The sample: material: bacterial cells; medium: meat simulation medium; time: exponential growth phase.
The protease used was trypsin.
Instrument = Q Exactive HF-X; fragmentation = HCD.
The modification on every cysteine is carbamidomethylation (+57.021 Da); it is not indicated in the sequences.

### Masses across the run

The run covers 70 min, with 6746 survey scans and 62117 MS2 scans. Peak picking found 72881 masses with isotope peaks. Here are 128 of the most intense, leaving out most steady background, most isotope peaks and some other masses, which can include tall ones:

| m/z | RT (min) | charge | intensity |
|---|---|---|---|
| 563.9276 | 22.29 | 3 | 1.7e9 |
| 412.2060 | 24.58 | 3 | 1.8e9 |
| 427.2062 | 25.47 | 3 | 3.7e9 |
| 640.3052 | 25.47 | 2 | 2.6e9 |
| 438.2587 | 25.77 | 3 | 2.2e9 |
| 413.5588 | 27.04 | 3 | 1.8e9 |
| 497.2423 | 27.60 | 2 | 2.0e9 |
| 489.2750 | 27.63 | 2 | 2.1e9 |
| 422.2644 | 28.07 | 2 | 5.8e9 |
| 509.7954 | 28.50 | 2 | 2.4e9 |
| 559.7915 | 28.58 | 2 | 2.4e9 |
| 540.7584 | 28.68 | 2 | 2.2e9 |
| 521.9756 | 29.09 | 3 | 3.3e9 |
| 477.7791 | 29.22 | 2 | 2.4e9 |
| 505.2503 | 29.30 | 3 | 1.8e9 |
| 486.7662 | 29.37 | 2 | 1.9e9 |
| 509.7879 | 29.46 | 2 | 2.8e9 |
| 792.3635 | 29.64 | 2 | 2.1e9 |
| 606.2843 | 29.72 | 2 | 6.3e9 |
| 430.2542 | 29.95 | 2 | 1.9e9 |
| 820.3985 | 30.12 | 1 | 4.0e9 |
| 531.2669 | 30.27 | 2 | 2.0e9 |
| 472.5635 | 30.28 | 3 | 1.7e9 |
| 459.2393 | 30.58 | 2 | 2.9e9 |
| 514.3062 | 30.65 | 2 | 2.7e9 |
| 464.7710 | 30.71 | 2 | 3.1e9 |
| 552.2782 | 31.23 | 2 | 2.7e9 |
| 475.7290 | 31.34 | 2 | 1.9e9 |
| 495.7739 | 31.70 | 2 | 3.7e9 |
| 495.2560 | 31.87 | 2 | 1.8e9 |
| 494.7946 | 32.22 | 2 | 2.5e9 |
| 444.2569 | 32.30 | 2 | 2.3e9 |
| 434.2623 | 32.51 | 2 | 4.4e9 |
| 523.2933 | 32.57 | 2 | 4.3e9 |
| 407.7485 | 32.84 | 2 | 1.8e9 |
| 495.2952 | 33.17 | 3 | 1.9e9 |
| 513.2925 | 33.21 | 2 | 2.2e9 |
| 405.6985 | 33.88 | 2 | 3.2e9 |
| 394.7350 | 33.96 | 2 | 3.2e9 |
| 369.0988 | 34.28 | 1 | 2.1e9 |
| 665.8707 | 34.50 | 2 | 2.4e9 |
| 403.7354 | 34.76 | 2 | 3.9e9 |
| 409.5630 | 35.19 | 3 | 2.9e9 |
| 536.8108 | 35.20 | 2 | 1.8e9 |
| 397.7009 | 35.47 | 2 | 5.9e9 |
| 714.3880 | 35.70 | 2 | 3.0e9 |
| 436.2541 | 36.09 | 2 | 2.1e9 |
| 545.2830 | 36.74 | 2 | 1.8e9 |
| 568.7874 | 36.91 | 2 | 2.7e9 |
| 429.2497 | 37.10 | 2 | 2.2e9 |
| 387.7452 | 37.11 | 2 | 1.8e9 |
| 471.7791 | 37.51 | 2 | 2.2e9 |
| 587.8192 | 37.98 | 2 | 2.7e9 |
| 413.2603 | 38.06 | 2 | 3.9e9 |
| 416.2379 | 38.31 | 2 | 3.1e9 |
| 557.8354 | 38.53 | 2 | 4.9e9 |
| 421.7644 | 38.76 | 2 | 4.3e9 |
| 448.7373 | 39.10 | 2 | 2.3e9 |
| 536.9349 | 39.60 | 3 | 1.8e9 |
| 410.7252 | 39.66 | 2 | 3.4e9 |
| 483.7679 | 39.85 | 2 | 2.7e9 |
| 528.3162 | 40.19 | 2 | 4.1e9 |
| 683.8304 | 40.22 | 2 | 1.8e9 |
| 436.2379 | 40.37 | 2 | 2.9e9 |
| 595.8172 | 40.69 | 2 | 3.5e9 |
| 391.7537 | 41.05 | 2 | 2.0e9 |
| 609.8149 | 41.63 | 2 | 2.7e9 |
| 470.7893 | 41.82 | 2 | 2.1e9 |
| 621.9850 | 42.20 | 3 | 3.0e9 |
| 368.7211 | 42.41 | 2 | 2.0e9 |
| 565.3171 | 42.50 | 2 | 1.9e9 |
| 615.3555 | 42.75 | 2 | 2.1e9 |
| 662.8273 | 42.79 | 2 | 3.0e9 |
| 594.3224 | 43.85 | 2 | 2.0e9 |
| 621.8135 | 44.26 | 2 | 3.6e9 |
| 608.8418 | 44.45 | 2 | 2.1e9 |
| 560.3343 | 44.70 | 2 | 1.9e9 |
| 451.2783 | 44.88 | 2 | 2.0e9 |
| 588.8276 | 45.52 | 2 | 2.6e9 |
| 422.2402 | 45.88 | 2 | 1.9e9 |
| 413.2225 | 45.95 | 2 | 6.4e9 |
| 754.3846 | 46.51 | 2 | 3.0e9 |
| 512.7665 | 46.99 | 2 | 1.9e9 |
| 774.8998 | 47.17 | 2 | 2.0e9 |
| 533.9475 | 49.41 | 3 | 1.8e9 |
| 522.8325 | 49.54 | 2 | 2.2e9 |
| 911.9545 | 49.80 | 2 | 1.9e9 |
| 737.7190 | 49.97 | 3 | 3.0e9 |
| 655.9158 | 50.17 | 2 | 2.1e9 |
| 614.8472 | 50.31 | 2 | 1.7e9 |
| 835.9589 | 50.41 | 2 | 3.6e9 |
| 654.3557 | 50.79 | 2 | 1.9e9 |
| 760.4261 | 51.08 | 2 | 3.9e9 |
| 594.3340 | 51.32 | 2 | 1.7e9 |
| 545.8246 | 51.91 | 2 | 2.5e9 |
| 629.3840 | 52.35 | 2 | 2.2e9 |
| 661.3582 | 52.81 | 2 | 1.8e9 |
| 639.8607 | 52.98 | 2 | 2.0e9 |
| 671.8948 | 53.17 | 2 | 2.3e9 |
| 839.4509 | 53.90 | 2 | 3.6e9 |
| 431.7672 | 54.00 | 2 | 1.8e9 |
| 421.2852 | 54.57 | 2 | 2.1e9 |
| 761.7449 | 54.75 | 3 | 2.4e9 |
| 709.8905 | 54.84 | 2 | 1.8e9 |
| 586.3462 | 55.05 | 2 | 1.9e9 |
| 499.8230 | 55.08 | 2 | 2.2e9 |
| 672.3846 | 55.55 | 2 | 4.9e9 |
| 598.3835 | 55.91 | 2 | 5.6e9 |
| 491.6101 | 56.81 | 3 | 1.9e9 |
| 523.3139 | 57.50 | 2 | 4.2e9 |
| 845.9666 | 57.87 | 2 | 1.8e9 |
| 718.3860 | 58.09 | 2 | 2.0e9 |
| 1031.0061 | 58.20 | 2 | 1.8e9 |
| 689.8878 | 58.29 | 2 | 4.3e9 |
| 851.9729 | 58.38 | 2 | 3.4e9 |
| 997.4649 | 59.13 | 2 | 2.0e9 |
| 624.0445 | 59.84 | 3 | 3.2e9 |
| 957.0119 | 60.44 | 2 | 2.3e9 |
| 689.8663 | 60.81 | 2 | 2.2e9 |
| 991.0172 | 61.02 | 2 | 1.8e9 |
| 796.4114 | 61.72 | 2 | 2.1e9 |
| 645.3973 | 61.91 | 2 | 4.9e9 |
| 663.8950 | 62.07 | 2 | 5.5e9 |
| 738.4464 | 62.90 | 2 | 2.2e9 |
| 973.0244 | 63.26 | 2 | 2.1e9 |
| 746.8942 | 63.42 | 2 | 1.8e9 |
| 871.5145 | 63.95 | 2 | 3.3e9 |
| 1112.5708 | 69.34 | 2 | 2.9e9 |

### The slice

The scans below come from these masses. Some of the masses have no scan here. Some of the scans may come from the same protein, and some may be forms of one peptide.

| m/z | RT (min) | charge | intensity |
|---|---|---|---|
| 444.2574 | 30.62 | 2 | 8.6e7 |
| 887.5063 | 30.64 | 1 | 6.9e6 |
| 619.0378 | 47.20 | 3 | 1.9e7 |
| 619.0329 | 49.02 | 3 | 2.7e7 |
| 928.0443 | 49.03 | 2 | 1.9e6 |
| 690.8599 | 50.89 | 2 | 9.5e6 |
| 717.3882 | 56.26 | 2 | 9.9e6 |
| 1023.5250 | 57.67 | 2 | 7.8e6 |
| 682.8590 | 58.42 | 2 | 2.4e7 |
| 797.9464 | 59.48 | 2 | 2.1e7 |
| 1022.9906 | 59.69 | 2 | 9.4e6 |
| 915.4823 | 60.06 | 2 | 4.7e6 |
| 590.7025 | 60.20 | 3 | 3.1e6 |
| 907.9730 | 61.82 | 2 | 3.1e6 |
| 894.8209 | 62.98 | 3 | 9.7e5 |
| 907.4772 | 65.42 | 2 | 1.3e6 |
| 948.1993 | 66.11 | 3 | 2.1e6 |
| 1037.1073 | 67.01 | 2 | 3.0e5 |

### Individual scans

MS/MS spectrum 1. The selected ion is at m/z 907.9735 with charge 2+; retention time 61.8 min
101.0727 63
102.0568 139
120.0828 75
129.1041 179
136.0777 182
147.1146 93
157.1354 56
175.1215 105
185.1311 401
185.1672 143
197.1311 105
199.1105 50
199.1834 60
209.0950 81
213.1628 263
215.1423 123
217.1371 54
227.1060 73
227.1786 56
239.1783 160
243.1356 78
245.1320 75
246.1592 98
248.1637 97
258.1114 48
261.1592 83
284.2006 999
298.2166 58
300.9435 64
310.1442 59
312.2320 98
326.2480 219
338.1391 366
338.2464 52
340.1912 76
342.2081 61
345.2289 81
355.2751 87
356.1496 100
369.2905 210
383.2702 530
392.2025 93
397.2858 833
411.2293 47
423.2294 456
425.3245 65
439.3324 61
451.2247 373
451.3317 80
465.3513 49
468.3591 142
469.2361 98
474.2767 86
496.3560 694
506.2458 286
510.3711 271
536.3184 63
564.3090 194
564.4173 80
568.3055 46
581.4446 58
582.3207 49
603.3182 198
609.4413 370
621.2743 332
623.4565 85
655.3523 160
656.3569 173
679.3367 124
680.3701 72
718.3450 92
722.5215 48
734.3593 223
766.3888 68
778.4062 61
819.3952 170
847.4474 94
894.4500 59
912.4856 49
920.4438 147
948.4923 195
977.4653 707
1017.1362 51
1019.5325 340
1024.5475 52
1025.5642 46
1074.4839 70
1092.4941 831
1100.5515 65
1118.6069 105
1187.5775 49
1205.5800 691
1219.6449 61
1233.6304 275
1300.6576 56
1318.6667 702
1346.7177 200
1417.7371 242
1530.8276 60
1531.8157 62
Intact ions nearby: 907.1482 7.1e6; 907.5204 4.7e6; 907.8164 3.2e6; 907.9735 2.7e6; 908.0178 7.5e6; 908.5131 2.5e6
Marked peaks:
ion	m/z
y1	147.1146
y3	261.1592
y4	392.2025
y5	506.2458
y6	621.2743
y7	734.3593
y8	847.4474
y9	948.4923
y10	1019.5325
y11	1118.6069
y12	1233.6304
y13	1346.7177
b2	227.1060
b3	356.1496
b4	469.2361
b5	582.3207
y1-H2O	129.1041
b2-H2O	209.0950
b3-H2O	338.1391
b4-H2O	451.2247
b5-H2O	564.3090
b6-H2O	679.3367
b7-H2O	778.4062
a1	102.0568
a2	199.1105
int PEI	340.1912
int IID	342.2081
int PEIID	568.3055
Assignment: EPEIIDVATLLN(deam)NMGGK, probability 98%

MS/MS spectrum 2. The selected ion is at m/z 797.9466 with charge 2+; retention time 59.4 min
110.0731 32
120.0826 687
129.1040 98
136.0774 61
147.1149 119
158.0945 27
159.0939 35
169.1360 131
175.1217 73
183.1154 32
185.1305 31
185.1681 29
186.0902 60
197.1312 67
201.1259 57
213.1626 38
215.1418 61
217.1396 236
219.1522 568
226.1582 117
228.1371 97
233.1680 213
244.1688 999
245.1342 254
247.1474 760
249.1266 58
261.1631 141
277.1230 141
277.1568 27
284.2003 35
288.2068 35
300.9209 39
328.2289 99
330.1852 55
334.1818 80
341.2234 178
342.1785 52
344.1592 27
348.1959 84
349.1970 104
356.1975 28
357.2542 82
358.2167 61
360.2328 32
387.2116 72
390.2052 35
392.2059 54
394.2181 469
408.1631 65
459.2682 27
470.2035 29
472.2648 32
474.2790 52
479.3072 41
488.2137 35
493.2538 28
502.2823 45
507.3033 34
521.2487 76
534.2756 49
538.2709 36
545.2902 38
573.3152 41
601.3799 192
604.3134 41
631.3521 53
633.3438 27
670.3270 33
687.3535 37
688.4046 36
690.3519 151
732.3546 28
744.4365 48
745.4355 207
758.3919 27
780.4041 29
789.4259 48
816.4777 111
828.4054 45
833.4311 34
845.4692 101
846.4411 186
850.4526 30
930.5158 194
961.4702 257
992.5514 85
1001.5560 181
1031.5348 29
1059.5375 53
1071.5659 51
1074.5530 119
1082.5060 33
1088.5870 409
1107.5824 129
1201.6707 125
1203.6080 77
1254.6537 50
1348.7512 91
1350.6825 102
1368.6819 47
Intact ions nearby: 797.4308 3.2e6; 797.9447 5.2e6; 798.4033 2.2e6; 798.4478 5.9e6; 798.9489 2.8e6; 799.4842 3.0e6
Marked peaks:
ion	m/z
y1	147.1149
y2	244.1688
y3	357.2542
y5	601.3799
y7	745.4355
y8	816.4777
y9	930.5158
y10	1001.5560
y11	1088.5870
y12	1201.6707
y13	1348.7512
b2	247.1474
b3	394.2181
b4	507.3033
b8	850.4526
y1-H2O	129.1040
y2-H2O	226.1582
y11-NH3	1071.5659
b8-NH3	833.4311
a2	219.1522
a4	479.3072
parent-NH3^2+	789.4259
int AN-CO	158.0945
int LS-H2O	183.1154
int AN	186.0902
int LS	201.1259
int FL-CO	233.1680
int FL	261.1631
int FLS-H2O	330.1852
int SANA	344.1592
int FLS	348.1959
int PFI	358.2167
int VFL	360.2328
imm F	120.0826
Assignment: FVFLSANAGSPFIPK, probability 99%
Probable second peptide in the scan: IMFEIDGVSEEVAR, charge 2, m/z 797.91; its peaks: y1 175.1217, b2 245.1342, b3 392.2059, b4 521.2487, y6 690.3519, y8 846.4411, y9 961.4702, y10 1074.5530, y11 1203.6080

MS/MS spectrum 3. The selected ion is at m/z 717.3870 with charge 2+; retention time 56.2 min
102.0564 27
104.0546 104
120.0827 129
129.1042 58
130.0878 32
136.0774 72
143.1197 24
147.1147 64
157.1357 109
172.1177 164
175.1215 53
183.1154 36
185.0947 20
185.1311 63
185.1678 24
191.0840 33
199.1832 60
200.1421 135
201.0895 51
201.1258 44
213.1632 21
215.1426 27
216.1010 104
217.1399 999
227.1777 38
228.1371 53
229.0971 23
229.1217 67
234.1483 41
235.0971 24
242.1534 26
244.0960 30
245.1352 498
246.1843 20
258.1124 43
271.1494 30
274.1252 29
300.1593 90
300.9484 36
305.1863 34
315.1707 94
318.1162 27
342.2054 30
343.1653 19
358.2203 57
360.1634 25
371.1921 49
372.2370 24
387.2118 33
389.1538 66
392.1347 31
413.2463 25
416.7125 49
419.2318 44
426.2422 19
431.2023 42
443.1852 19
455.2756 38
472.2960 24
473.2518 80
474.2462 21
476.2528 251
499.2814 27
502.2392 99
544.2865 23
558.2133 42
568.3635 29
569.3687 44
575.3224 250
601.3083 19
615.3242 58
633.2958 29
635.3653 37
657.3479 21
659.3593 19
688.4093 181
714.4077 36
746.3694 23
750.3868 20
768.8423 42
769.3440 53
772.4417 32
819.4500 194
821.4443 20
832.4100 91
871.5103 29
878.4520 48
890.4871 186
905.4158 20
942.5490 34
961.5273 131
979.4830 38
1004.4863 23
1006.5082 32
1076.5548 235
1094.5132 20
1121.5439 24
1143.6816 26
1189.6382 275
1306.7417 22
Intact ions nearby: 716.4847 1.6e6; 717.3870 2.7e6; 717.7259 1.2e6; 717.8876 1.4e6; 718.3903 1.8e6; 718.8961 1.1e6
Marked peaks:
ion	m/z
y1	147.1147
y2	234.1483
y3	305.1863
y4	419.2318
y5	476.2528
y6	575.3224
y7	688.4093
y8	819.4500
y9	890.4871
y10	961.5273
y11	1076.5548
y12	1189.6382
b2	245.1352
b3	358.2203
b4	473.2518
b5	544.2865
b6	615.3242
b7	746.3694
y1-H2O	129.1042
y1-NH3	130.0878
a2	217.1399
int IV-CO	185.1678
int IL-CO	199.1832
int LD-CO	201.1258
int IV	213.1632
int IL	227.1777
int LD	229.1217
int DAA	258.1124
int AAM	274.1252
int LDA	300.1593
int ILD	342.2054
int AAMI	387.2118
int DAAM	389.1538
int ILDA	413.2463
imm M	104.0546
Assignment: MILDAAMIVGNASK, probability 99%

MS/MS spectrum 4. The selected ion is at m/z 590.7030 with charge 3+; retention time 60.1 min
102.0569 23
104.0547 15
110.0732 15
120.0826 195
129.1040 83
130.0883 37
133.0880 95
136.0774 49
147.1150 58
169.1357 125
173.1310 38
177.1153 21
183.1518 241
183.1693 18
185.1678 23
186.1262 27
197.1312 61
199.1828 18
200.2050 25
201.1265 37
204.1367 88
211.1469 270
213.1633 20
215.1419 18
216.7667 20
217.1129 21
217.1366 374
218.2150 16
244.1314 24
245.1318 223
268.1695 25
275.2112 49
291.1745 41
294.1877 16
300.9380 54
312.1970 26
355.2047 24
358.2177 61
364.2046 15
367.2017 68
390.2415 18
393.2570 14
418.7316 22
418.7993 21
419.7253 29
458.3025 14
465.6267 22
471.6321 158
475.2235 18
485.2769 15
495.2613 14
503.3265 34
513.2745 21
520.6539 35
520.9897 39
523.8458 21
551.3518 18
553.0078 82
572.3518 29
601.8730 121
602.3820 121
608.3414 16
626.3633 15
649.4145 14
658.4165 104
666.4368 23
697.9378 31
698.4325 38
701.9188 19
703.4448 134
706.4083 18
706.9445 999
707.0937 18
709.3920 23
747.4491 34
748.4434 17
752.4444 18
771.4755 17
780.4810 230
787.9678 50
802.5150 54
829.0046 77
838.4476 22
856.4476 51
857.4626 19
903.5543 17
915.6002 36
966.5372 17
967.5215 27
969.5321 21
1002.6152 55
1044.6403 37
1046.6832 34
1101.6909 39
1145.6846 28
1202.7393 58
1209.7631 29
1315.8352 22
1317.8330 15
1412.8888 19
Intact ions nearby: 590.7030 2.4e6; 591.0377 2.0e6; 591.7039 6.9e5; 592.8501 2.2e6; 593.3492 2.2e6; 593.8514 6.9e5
Marked peaks:
ion	m/z
y1	147.1150
y2	204.1367
y3	367.2017
y7	747.4491
y8	903.5543
y9	1002.6152
y10	1101.6909
y10^2+	551.3518
y11	1202.7393
y11^2+	601.8730
y12	1315.8352
y12^2+	658.4165
y13	1412.8888
y13^2+	706.9445
y13^3+	471.6321
y14^2+	780.4810
y14^3+	520.6539
y15^2+	829.0046
y15^3+	553.0078
b2	211.1469
b3	358.2177
y1-H2O	129.1040
y1-NH3	130.0883
y2-H2O	186.1262
y12-H2O^2+	649.4145
y13-H2O^2+	697.9378
y13-NH3^2+	698.4325
y14-H2O^2+	771.4755
b9-H2O^2+	503.3265
a2	183.1518
int TV-CO	173.1310
int LT-H2O	197.1312
int TV	201.1265
int LT	215.1419
int PF-CO	217.1366
int PF	245.1318
int PGL	268.1695
int PLT-H2O	294.1877
int PLT	312.1970
int LLY	390.2415
int PLTVVR	666.4368
imm F	120.0826
imm Y	136.0774
y14^3+ isotope	520.9897
Assignment: LPFPLTVVRPGLLYGK, probability 99%

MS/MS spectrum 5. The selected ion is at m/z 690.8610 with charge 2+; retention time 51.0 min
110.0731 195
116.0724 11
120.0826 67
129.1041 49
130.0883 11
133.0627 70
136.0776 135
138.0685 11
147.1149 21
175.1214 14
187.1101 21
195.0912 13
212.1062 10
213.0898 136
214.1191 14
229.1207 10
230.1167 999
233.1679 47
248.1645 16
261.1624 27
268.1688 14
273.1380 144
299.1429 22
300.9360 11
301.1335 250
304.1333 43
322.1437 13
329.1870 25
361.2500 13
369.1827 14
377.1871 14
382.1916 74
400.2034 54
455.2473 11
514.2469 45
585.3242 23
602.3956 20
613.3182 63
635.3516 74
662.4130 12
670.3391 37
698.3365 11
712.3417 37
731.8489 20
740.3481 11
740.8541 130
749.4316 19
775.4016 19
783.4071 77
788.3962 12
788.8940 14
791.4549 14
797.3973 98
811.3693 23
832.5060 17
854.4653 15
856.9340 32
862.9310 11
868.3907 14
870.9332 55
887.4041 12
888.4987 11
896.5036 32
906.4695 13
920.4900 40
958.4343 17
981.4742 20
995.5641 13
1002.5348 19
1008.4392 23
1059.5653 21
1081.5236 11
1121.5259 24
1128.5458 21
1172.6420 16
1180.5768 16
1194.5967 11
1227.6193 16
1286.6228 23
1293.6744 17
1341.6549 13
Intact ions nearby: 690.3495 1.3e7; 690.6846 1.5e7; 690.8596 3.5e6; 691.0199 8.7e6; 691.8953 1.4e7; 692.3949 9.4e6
Marked peaks:
ion	m/z
y1	147.1149
y2	248.1645
y3	361.2500
y6	602.3956
y7	749.4316
y8	896.5036
y9	1059.5653
b3	322.1437
y1-H2O	129.1041
y1-NH3	130.0883
y8-CH4SO	832.5060
y9-CH4SO	995.5641
b3-H2O	304.1333
imm F	120.0826
imm Y	136.0776
Assignment: ASYYFM(ox)GALLTK, probability 90%

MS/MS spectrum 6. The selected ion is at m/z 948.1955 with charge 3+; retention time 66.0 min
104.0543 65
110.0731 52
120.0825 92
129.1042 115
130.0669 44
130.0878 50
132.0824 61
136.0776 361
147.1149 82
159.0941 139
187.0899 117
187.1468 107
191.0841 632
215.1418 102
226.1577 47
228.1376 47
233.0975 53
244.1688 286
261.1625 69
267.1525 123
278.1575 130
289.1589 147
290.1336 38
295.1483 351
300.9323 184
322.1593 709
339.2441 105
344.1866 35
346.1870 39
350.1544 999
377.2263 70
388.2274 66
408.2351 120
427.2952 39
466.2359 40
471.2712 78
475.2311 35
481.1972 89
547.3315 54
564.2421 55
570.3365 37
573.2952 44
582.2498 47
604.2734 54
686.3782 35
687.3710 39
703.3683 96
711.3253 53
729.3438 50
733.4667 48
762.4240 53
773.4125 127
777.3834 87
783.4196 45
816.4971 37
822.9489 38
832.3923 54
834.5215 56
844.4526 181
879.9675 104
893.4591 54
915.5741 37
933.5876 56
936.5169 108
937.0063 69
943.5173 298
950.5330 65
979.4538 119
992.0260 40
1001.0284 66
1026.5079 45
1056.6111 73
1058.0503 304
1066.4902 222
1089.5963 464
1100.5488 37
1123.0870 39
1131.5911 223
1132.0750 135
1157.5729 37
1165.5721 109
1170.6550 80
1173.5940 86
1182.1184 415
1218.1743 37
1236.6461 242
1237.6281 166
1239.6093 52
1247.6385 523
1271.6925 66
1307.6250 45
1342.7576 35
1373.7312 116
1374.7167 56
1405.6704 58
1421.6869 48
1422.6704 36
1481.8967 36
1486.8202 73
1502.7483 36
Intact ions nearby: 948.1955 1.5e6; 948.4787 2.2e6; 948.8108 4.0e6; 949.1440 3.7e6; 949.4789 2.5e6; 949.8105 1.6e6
Marked peaks:
ion	m/z
y1	147.1149
y2	244.1688
y5	573.2952
y6	686.3782
y7	773.4125
y8	844.4526
y9	943.5173
y10	1056.6111
y11	1170.6550
y12	1271.6925
y13	1342.7576
y14	1502.7483
y23^2+	1218.1743
b2	295.1483
b3	408.2351
b17^2+	950.5330
y1-H2O	129.1042
y1-NH3	130.0878
y2-H2O	226.1577
y19-NH3^2+	992.0260
a2	267.1525
imm F	120.0825
Assignment: FFIPLKPTPVTVCATNIVASLDDVPK, probability 99%
Probable second peptide in the scan: TLEEGQAVSFEVEEGNR, charge 2, m/z 947.46; its peaks: b2 215.1418, b3 344.1866, y3 346.1870, y4 475.2311, y5 604.2734, y7 832.3923, y8 979.4538, y9 1066.4902, y13 1421.6869

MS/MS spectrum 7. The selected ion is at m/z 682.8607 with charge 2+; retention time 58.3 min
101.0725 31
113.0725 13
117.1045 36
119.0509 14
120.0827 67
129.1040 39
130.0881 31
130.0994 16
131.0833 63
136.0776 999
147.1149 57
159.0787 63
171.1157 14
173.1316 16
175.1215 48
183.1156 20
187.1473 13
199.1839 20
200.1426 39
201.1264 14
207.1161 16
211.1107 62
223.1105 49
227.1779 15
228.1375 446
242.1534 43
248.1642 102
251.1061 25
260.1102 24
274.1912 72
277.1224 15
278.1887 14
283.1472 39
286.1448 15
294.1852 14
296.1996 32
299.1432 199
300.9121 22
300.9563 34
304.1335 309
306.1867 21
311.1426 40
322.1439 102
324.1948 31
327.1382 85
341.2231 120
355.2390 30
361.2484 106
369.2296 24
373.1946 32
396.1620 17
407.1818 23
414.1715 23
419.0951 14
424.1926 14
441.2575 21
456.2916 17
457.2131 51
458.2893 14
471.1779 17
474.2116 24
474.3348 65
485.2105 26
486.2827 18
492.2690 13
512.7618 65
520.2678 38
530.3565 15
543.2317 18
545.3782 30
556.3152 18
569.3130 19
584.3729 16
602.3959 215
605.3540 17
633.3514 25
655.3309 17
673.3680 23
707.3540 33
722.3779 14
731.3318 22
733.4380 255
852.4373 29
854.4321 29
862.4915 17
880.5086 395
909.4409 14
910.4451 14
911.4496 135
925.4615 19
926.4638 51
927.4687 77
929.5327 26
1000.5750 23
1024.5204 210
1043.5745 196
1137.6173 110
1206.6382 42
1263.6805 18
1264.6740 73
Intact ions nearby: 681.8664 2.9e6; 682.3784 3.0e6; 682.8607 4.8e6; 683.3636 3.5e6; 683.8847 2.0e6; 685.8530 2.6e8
Against scan 5, the neutral mass is about 16.00 Da lighter. The peaks in common include that scan's b3, y1, y2, y3 and y6. Shifted by that mass: that scan's y7 to 733.4380, y8 to 880.5086, y9 to 1043.5745.
Marked peaks:
ion	m/z
y1	147.1149
y2	248.1642
y3	361.2484
y4	474.3348
y5	545.3782
y6	602.3959
y7	733.4380
y8	880.5086
y9	1043.5745
y10	1206.6382
b2	159.0787
b3	322.1439
b4	485.2105
y1-H2O	129.1040
y1-NH3	130.0881
y8-H2O	862.4915
b3-H2O	304.1335
a2	131.0833
a4	457.2131
int LL-CO	199.1839
int SY-CO	223.1105
int LL	227.1779
int GAL	242.1534
int SY	251.1061
int MGA	260.1102
int YF-CO	283.1472
int YY-CO	299.1432
int YF	311.1426
int YY	327.1382
int GALL	355.2390
int MGAL	373.1946
int SYY-H2O	396.1620
int FMGA	407.1818
int SYY	414.1715
int YYF	474.2116
imm F	120.0827
imm Y	136.0776
Assignment: ASYYFMGALLTK, probability 99%

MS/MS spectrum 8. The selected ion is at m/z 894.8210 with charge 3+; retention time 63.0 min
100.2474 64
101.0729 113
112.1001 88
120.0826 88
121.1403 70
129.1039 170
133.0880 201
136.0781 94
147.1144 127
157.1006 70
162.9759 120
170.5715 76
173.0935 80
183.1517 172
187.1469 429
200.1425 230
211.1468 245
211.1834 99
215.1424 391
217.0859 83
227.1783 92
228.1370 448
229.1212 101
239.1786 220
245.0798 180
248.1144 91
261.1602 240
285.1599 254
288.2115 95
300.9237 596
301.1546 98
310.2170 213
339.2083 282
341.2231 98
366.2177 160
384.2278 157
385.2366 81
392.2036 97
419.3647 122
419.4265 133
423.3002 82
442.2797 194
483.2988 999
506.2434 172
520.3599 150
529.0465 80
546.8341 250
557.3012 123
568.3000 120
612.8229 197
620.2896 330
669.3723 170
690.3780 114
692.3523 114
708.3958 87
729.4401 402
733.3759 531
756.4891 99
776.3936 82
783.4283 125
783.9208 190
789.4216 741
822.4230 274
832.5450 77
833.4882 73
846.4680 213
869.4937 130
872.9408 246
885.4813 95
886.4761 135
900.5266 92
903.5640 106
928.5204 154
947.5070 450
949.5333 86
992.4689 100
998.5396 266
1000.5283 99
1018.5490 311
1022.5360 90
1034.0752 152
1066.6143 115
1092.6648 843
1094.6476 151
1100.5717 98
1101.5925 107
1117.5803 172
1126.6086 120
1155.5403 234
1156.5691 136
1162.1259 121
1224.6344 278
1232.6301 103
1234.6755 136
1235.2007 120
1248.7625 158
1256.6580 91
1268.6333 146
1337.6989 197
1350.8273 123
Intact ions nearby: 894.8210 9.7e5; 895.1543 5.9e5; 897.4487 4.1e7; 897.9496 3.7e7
Against scan 1, the neutral mass is about 867.51 Da heavier. Recurring here: that scan's y1, y3, y4 and y5.
Marked peaks:
ion	m/z
y1	147.1144
y3	261.1602
y4	392.2036
y5	506.2434
y6	620.2896
y7	733.3759
y8	846.4680
y9	947.5070
y10	1018.5490
y12	1232.6301
y23^2+	1234.6755
b2	215.1424
b8	869.4937
b9	998.5396
b11	1224.6344
b11^2+	612.8229
b12^2+	669.3723
b14^2+	783.4283
y1-H2O	129.1039
y10-H2O	1000.5283
b3-H2O	310.2170
a2	187.1469
int LLN	341.2231
int PEIID	568.3000
Assignment: TIIENAAREPEIIDVATLLNNMGGK, probability 99%

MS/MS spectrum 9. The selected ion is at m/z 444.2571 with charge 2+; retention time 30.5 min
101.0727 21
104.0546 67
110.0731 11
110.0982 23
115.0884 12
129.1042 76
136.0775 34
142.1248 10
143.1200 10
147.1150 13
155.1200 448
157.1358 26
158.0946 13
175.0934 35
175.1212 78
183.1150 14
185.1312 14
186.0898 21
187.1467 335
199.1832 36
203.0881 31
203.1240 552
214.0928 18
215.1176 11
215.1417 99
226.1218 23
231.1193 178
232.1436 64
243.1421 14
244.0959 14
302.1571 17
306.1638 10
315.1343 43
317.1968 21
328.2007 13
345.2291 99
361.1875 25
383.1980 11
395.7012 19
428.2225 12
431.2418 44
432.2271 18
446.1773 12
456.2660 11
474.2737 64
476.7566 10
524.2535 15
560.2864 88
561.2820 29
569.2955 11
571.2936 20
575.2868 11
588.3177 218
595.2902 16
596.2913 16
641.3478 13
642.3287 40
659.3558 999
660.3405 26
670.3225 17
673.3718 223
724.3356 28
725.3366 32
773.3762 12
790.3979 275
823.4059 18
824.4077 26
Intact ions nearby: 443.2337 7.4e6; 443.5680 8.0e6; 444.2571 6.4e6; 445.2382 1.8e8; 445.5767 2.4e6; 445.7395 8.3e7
Marked peaks:
ion	m/z
y1	175.1212
y3	317.1968
y4	431.2418
y5	560.2864
y6	673.3718
b2	215.1417
y1-NH3	158.0946
a2	187.1467
Assignment: TIIENAAR, probability 98%
Probable second peptide in the scan: VMANEIGR, charge 2, m/z 445.24; its peaks: b2 231.1193, y2 232.1436, b3 302.1571, y3 345.2291, y4 474.2737, y5 588.3177, y6 659.3558, y7 790.3979

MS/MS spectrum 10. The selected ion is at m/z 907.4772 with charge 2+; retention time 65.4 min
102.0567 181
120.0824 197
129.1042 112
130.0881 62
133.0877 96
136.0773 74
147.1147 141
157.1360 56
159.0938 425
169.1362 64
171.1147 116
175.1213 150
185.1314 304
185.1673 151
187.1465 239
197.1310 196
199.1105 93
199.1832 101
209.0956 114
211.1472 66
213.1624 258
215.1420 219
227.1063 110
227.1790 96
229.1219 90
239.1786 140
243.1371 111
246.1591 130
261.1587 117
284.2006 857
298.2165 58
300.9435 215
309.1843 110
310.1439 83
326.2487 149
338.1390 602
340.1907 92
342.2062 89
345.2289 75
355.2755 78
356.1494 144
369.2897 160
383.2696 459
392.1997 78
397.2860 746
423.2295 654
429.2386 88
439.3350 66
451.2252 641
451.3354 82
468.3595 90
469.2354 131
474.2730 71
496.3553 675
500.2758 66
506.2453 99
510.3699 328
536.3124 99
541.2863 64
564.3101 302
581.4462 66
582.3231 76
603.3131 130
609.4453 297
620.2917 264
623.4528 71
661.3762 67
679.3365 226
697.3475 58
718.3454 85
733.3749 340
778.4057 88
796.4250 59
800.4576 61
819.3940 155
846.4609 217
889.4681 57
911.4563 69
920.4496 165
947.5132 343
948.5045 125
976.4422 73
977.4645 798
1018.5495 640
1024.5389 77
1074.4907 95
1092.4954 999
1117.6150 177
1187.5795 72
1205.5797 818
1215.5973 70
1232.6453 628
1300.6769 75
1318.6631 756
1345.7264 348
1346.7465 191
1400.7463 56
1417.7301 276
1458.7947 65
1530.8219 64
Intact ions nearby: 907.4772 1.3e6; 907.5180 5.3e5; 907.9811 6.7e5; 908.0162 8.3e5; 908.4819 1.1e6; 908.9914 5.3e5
Against scan 1, this peptide measures about 0.99 Da lighter. The peaks in common include that scan's b2, b3, b4, b5, y1, y3, y4 and y5. Moved by the same mass: scan 1's y6 to 620.2917, y7 to 733.3749, y8 to 846.4609, y9 to 947.5132, y10 to 1018.5495.
Marked peaks:
ion	m/z
y1	147.1147
y3	261.1587
y4	392.1997
y5	506.2453
y6	620.2917
y7	733.3749
y8	846.4609
y9	947.5132
y10	1018.5495
y11	1117.6150
y12	1232.6453
y13	1345.7264
b2	227.1063
b3	356.1494
b4	469.2354
b5	582.3231
b6	697.3475
b7	796.4250
y1-H2O	129.1042
y1-NH3	130.0881
b2-H2O	209.0956
b3-H2O	338.1390
b4-H2O	451.2252
b5-H2O	564.3101
b6-H2O	679.3365
b7-H2O	778.4057
a1	102.0567
a2	199.1105
int PEI	340.1907
int IID	342.2062
Assignment: EPEIIDVATLLNNMGGK, probability 90%

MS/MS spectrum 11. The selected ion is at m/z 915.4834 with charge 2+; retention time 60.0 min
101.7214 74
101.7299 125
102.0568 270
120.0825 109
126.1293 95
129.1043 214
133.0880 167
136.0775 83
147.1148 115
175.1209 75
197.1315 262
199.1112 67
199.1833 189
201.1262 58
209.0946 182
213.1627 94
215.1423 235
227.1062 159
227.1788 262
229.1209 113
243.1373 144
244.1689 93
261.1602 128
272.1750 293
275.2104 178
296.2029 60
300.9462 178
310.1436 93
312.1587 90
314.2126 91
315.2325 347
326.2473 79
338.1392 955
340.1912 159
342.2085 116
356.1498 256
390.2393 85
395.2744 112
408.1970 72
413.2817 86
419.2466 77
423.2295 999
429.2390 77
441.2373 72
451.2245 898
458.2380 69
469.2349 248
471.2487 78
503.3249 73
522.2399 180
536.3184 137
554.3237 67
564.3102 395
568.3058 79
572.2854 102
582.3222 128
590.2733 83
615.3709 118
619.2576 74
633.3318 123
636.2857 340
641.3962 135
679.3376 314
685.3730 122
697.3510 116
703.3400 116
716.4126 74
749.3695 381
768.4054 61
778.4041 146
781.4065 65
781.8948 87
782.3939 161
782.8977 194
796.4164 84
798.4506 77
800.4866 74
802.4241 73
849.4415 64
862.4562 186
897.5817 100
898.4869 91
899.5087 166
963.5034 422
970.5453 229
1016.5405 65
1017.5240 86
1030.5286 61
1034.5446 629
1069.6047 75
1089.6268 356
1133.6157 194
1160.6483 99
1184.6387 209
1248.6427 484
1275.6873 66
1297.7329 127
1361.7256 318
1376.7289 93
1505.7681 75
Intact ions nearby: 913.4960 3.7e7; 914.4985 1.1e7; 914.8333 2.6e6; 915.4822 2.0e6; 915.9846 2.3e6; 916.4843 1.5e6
Relative to scan 10, this peptide measures about 16.01 Da heavier. Recurring here: that scan's b2, b3, b4, b5, b6, b7, y1 and y3. Shifted by that mass: that scan's y7 to 749.3695, y8 to 862.4562, y9 to 963.5034, y10 to 1034.5446, y11 to 1133.6157.
Marked peaks:
ion	m/z
y1	147.1148
y3	261.1602
y4	408.1970
y5	522.2399
y6	636.2857
y7	749.3695
y8	862.4562
y9	963.5034
y10	1034.5446
y11	1133.6157
y12	1248.6427
y13	1361.7256
y15^2+	802.4241
b2	227.1062
b3	356.1498
b4	469.2349
b5	582.3222
b6	697.3510
b7	796.4164
y1-H2O	129.1043
y6-CH4SO	572.2854
y6-NH3	619.2576
y7-CH4SO	685.3730
y9-CH4SO	899.5087
y10-CH4SO	970.5453
y10-H2O	1016.5405
y10-NH3	1017.5240
y12-CH4SO	1184.6387
y13-CH4SO	1297.7329
b2-H2O	209.0946
b3-H2O	338.1392
b4-H2O	451.2245
b5-H2O	564.3102
b6-H2O	679.3376
b7-H2O	778.4041
b8-H2O	849.4415
a1	102.0568
a2	199.1112
a4	441.2373
a5	554.3237
int TL-H2O	197.1315
int ID-CO	201.1262
int TL	215.1423
int ID	229.1209
int EI	243.1373
int PEI	340.1912
int IID	342.2085
int EIID	471.2487
int PEIID	568.3058
Assignment: EPEIIDVATLLNNM(ox)GGK, probability 99%
Probable second peptide in the scan: LLVETDAPYLTPVPFR, charge 2, m/z 916.01; its peaks: y1 175.1209, b2 227.1788, b3 326.2473, y3 419.2466, y5 615.3709, y9 1089.6268, y11 1275.6873

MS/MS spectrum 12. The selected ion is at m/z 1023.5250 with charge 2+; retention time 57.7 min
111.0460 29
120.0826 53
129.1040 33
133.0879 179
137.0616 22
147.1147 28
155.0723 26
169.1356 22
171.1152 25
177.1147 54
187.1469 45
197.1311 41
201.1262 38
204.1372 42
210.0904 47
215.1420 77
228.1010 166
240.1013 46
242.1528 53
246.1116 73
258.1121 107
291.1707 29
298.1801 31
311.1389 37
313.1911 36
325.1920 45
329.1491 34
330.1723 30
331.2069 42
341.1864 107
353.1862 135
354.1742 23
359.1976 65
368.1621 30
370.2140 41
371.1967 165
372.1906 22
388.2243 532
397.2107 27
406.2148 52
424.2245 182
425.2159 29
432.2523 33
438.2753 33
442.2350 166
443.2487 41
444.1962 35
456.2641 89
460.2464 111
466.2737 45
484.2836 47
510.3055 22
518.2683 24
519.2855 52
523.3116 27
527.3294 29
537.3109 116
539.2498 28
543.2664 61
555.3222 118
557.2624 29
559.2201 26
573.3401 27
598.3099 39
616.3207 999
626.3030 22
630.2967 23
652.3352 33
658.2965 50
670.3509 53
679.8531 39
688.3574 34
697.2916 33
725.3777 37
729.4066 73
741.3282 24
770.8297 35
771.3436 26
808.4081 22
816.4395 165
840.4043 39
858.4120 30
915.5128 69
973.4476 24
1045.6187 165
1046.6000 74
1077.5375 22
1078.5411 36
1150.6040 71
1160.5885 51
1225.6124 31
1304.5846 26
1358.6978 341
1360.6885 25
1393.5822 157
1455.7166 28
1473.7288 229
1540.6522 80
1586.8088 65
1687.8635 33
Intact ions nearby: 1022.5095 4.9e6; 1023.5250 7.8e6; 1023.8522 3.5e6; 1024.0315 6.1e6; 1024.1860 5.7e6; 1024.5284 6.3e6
Marked peaks:
ion	m/z
y1	147.1147
y2	204.1372
y3	291.1707
y4	388.2243
y6	616.3207
y7	729.4066
y8	816.4395
y9	915.5128
y11	1160.5885
y13	1358.6978
y13^2+	679.8531
y14	1473.7288
y15	1586.8088
y16	1687.8635
b3	246.1116
b4	359.1976
b5	460.2464
b7	688.3574
y1-H2O	129.1040
y4-H2O	370.2140
y4-NH3	371.1967
y6-H2O	598.3099
y14-H2O	1455.7166
b3-H2O	228.1010
b4-H2O	341.1864
b5-H2O	442.2350
b6-H2O	555.3222
b7-H2O	670.3509
a5	432.2523
int TL-CO	187.1469
int TL-H2O	197.1311
int SI	201.1262
int TL	215.1420
int SIP	298.1801
int TID	330.1723
int PTNM	444.1962
int PTNMV	543.2664
int PTNMVS	630.2967
Assignment: GSTLTIDPTNMVSIPMPSGK, probability 90%

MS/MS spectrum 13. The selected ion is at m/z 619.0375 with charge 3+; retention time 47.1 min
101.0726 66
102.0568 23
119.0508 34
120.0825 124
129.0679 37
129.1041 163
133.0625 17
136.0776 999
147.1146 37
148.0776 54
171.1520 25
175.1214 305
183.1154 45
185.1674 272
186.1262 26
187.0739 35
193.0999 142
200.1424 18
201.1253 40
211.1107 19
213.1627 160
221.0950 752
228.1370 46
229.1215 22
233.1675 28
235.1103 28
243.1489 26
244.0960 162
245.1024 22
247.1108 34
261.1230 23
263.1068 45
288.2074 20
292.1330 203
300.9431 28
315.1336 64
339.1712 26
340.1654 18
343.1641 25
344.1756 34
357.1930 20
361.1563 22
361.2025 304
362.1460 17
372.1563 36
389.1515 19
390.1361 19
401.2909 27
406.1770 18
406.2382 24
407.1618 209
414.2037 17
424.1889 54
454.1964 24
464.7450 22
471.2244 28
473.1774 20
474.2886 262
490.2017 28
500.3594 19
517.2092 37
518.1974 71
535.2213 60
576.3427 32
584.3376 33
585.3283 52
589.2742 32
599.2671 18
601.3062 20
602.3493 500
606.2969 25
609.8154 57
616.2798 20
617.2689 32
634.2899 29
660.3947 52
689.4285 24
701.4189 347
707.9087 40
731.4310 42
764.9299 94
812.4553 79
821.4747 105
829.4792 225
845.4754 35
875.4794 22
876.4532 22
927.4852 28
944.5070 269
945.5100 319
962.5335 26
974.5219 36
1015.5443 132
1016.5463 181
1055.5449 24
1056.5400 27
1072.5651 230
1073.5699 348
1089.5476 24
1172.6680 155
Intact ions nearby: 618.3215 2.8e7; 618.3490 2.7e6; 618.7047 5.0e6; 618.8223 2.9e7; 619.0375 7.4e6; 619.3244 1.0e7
Marked peaks:
ion	m/z
y1	147.1146
y6	576.3427
y7	689.4285
y10	962.5335
y12	1172.6680
y15^2+	707.9087
y16^2+	764.9299
y17^2+	821.4747
b2	213.1627
y1-H2O	129.1041
y2-H2O	200.1424
y2-NH3	201.1253
y10-NH3	945.5100
a2	185.1674
imm E	102.0568
Assignment: LVINGGKPLSGELTISGAK picked at isotope +1, probability 90%

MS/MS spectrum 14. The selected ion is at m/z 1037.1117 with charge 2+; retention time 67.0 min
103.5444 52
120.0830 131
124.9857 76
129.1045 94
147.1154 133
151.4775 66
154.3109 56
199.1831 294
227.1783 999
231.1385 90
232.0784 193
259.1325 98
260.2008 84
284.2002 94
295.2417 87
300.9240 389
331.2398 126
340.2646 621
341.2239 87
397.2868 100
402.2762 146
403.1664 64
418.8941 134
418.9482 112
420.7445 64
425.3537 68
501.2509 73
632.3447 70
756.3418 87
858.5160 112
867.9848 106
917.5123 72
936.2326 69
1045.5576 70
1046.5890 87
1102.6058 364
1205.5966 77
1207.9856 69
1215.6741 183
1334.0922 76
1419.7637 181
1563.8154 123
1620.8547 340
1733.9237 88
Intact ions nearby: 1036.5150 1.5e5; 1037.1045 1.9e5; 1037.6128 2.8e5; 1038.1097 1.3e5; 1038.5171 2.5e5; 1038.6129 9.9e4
Marked peaks:
ion	m/z
y1	147.1154
y2	260.2008
y3	331.2398
y4	402.2762
y8	917.5123
y9	1045.5576
y10	1102.6058
y11	1215.6741
y13	1419.7637
y15	1563.8154
y16	1620.8547
y17	1733.9237
b2	227.1783
b3	340.2646
b9	858.5160
y1-H2O	129.1045
a2	199.1831
int IIG	284.2002
int IIGG	341.2239
int LIIG	397.2868
int ELC	403.1664
imm F	120.0830
Assignment: ILIIGGSGFLGQELCLAALK, probability 99%

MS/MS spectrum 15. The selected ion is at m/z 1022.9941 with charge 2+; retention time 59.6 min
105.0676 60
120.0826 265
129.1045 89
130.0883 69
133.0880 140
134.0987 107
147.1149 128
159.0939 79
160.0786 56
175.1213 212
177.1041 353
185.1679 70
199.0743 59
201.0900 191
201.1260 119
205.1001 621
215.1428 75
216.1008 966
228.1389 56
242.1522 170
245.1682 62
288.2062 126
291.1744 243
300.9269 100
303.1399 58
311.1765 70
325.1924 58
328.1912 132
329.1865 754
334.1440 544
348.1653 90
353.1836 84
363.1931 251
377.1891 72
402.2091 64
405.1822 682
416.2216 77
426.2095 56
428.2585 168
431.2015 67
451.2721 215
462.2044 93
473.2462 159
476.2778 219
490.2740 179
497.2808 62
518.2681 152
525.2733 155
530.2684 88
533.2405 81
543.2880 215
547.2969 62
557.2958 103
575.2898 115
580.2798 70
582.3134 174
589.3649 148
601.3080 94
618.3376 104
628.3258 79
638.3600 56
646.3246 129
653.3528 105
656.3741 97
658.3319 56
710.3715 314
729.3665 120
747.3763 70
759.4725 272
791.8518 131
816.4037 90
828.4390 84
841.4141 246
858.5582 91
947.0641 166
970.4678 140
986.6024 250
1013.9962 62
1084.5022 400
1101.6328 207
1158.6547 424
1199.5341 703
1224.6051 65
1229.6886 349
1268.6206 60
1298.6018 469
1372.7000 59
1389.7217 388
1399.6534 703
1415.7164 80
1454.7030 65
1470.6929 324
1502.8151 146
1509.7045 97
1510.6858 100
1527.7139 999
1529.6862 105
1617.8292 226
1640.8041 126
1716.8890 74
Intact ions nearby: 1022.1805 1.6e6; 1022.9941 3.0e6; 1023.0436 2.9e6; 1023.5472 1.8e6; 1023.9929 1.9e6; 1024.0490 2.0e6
Marked peaks:
ion	m/z
y1	175.1213
y2	288.2062
y3	451.2721
y4	582.3134
y5	653.3528
y6	710.3715
y7	841.4141
y8	970.4678
y9	1084.5022
y10	1199.5341
y11	1298.6018
y12	1399.6534
y13	1470.6929
y14	1527.7139
y15	1640.8041
b2	205.1001
b3	334.1440
b4	405.1822
b5	518.2681
b6	575.2898
b7	646.3246
b8	747.3763
y14-H2O	1509.7045
y14-NH3	1510.6858
b8-H2O	729.3665
b9-H2O	828.4390
a2	177.1041
a4	377.1891
a5	490.2740
a6	547.2969
int EA	201.0900
int TV	201.1260
int ALG	242.1522
imm F	120.0826
Assignment: GFEALGATVDNEMGAMYLR, probability 99%
Probable second peptide in the scan: SQIVDLCAGNGAVGLLLSEK, charge 2, m/z 1022.56; its peaks: y1 147.1149, b2 216.1008, b3 329.1865, y3 363.1931, b4 428.2585, y4 476.2778, b5 543.2880, y5 589.3649, b6 656.3741, y7 759.4725, b7 816.4037, y10 986.6024

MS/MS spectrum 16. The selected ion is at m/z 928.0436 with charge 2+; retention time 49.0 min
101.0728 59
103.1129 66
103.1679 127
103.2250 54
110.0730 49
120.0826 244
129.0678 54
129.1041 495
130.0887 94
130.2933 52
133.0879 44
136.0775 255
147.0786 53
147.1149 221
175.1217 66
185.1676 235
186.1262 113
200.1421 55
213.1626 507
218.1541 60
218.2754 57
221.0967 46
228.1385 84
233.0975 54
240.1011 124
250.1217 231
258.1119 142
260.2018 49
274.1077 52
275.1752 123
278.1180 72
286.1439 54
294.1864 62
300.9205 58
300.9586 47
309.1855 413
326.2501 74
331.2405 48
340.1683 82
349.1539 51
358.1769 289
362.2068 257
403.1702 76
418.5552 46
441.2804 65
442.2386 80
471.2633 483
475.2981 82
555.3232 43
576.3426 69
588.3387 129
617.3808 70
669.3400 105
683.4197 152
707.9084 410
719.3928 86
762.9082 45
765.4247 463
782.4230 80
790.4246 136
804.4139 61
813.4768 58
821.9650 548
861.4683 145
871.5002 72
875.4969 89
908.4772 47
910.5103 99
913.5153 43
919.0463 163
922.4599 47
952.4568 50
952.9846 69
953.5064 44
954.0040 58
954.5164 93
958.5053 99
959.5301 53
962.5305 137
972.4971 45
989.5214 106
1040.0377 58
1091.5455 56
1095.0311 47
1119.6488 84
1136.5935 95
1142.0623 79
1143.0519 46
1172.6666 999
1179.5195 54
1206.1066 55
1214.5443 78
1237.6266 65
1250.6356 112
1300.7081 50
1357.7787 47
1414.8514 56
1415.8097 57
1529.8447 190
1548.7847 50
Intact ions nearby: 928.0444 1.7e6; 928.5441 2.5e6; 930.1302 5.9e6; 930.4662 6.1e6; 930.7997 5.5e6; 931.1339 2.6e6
Marked peaks:
ion	m/z
y1	147.1149
y2	218.1541
y3	275.1752
y4	362.2068
y5	475.2981
y6	576.3426
y9	875.4969
y10	962.5305
y12	1172.6666
y14	1357.7787
y15^2+	707.9084
y16	1529.8447
y16^2+	765.4247
y17^2+	821.9650
y18^2+	871.5002
b2	213.1626
b3	326.2501
b4	441.2804
b6	555.3232
b7	683.4197
y1-H2O	129.1041
y1-NH3	130.0887
y2-H2O	200.1421
a2	185.1676
parent-H2O^2+	919.0463
int SGE	274.1077
int IN(deam)G	286.1439
int N(deam)GGK	358.1769
Assignment: LVIN(deam)GGKPLSGELTISGAK, probability 99%

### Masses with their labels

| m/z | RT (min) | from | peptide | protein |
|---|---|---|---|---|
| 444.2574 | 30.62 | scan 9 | TIIENAAR | murA |
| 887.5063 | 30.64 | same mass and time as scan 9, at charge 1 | TIIENAAR | murA |
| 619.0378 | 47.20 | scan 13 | LVINGGKPLSGELTISGAK picked at isotope +1 | murA |
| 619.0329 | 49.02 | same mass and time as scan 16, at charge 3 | LVIN(deam)GGKPLSGELTISGAK | murA |
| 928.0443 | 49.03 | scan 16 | LVIN(deam)GGKPLSGELTISGAK | murA |
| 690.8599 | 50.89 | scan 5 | ASYYFM(ox)GALLTK | murA |
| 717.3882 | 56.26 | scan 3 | MILDAAMIVGNASK | NAD-dependent epimerase/dehydratase domain-containing protein (A0A7Z8CZR3) |
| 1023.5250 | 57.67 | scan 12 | GSTLTIDPTNMVSIPMPSGK | murA |
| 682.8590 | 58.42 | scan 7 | ASYYFMGALLTK | murA |
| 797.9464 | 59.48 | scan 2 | FVFLSANAGSPFIPK | NAD-dependent epimerase/dehydratase domain-containing protein (A0A7Z8CZR3) |
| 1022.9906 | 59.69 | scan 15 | GFEALGATVDNEMGAMYLR | murA |
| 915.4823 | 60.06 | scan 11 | EPEIIDVATLLNNM(ox)GGK | murA |
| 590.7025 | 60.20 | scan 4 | LPFPLTVVRPGLLYGK | NAD-dependent epimerase/dehydratase domain-containing protein (A0A7Z8CZR3) |
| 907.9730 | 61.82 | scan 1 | EPEIIDVATLLN(deam)NMGGK | murA |
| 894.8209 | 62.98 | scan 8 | TIIENAAREPEIIDVATLLNNMGGK | murA |
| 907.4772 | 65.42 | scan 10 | EPEIIDVATLLNNMGGK | murA |
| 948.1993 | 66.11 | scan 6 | FFIPLKPTPVTVCATNIVASLDDVPK | NAD-dependent epimerase/dehydratase domain-containing protein (A0A7Z8CZR3) |
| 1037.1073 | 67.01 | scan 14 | ILIIGGSGFLGQELCLAALK | NAD-dependent epimerase/dehydratase domain-containing protein (A0A7Z8CZR3) |

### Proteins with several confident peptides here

- Scans 1, 5, 7, 8, 9, 10, 11, 12, 13, 15 and 16: 7 peptides of UDP-N-acetylglucosamine 1-carboxyvinyltransferase (murA, A0AAW8RAK4). These scans cover residues 4-22, 68-87, 93-104, 129-147 and 182-206 of its 421 residues.
- Scans 2, 3, 4, 6 and 14: 5 peptides of NAD-dependent epimerase/dehydratase domain-containing protein (CKN69_05875, A0A7Z8CZR3). These scans cover residues 7-26, 95-108, 115-129, 145-160 and 184-209 of its 224 residues.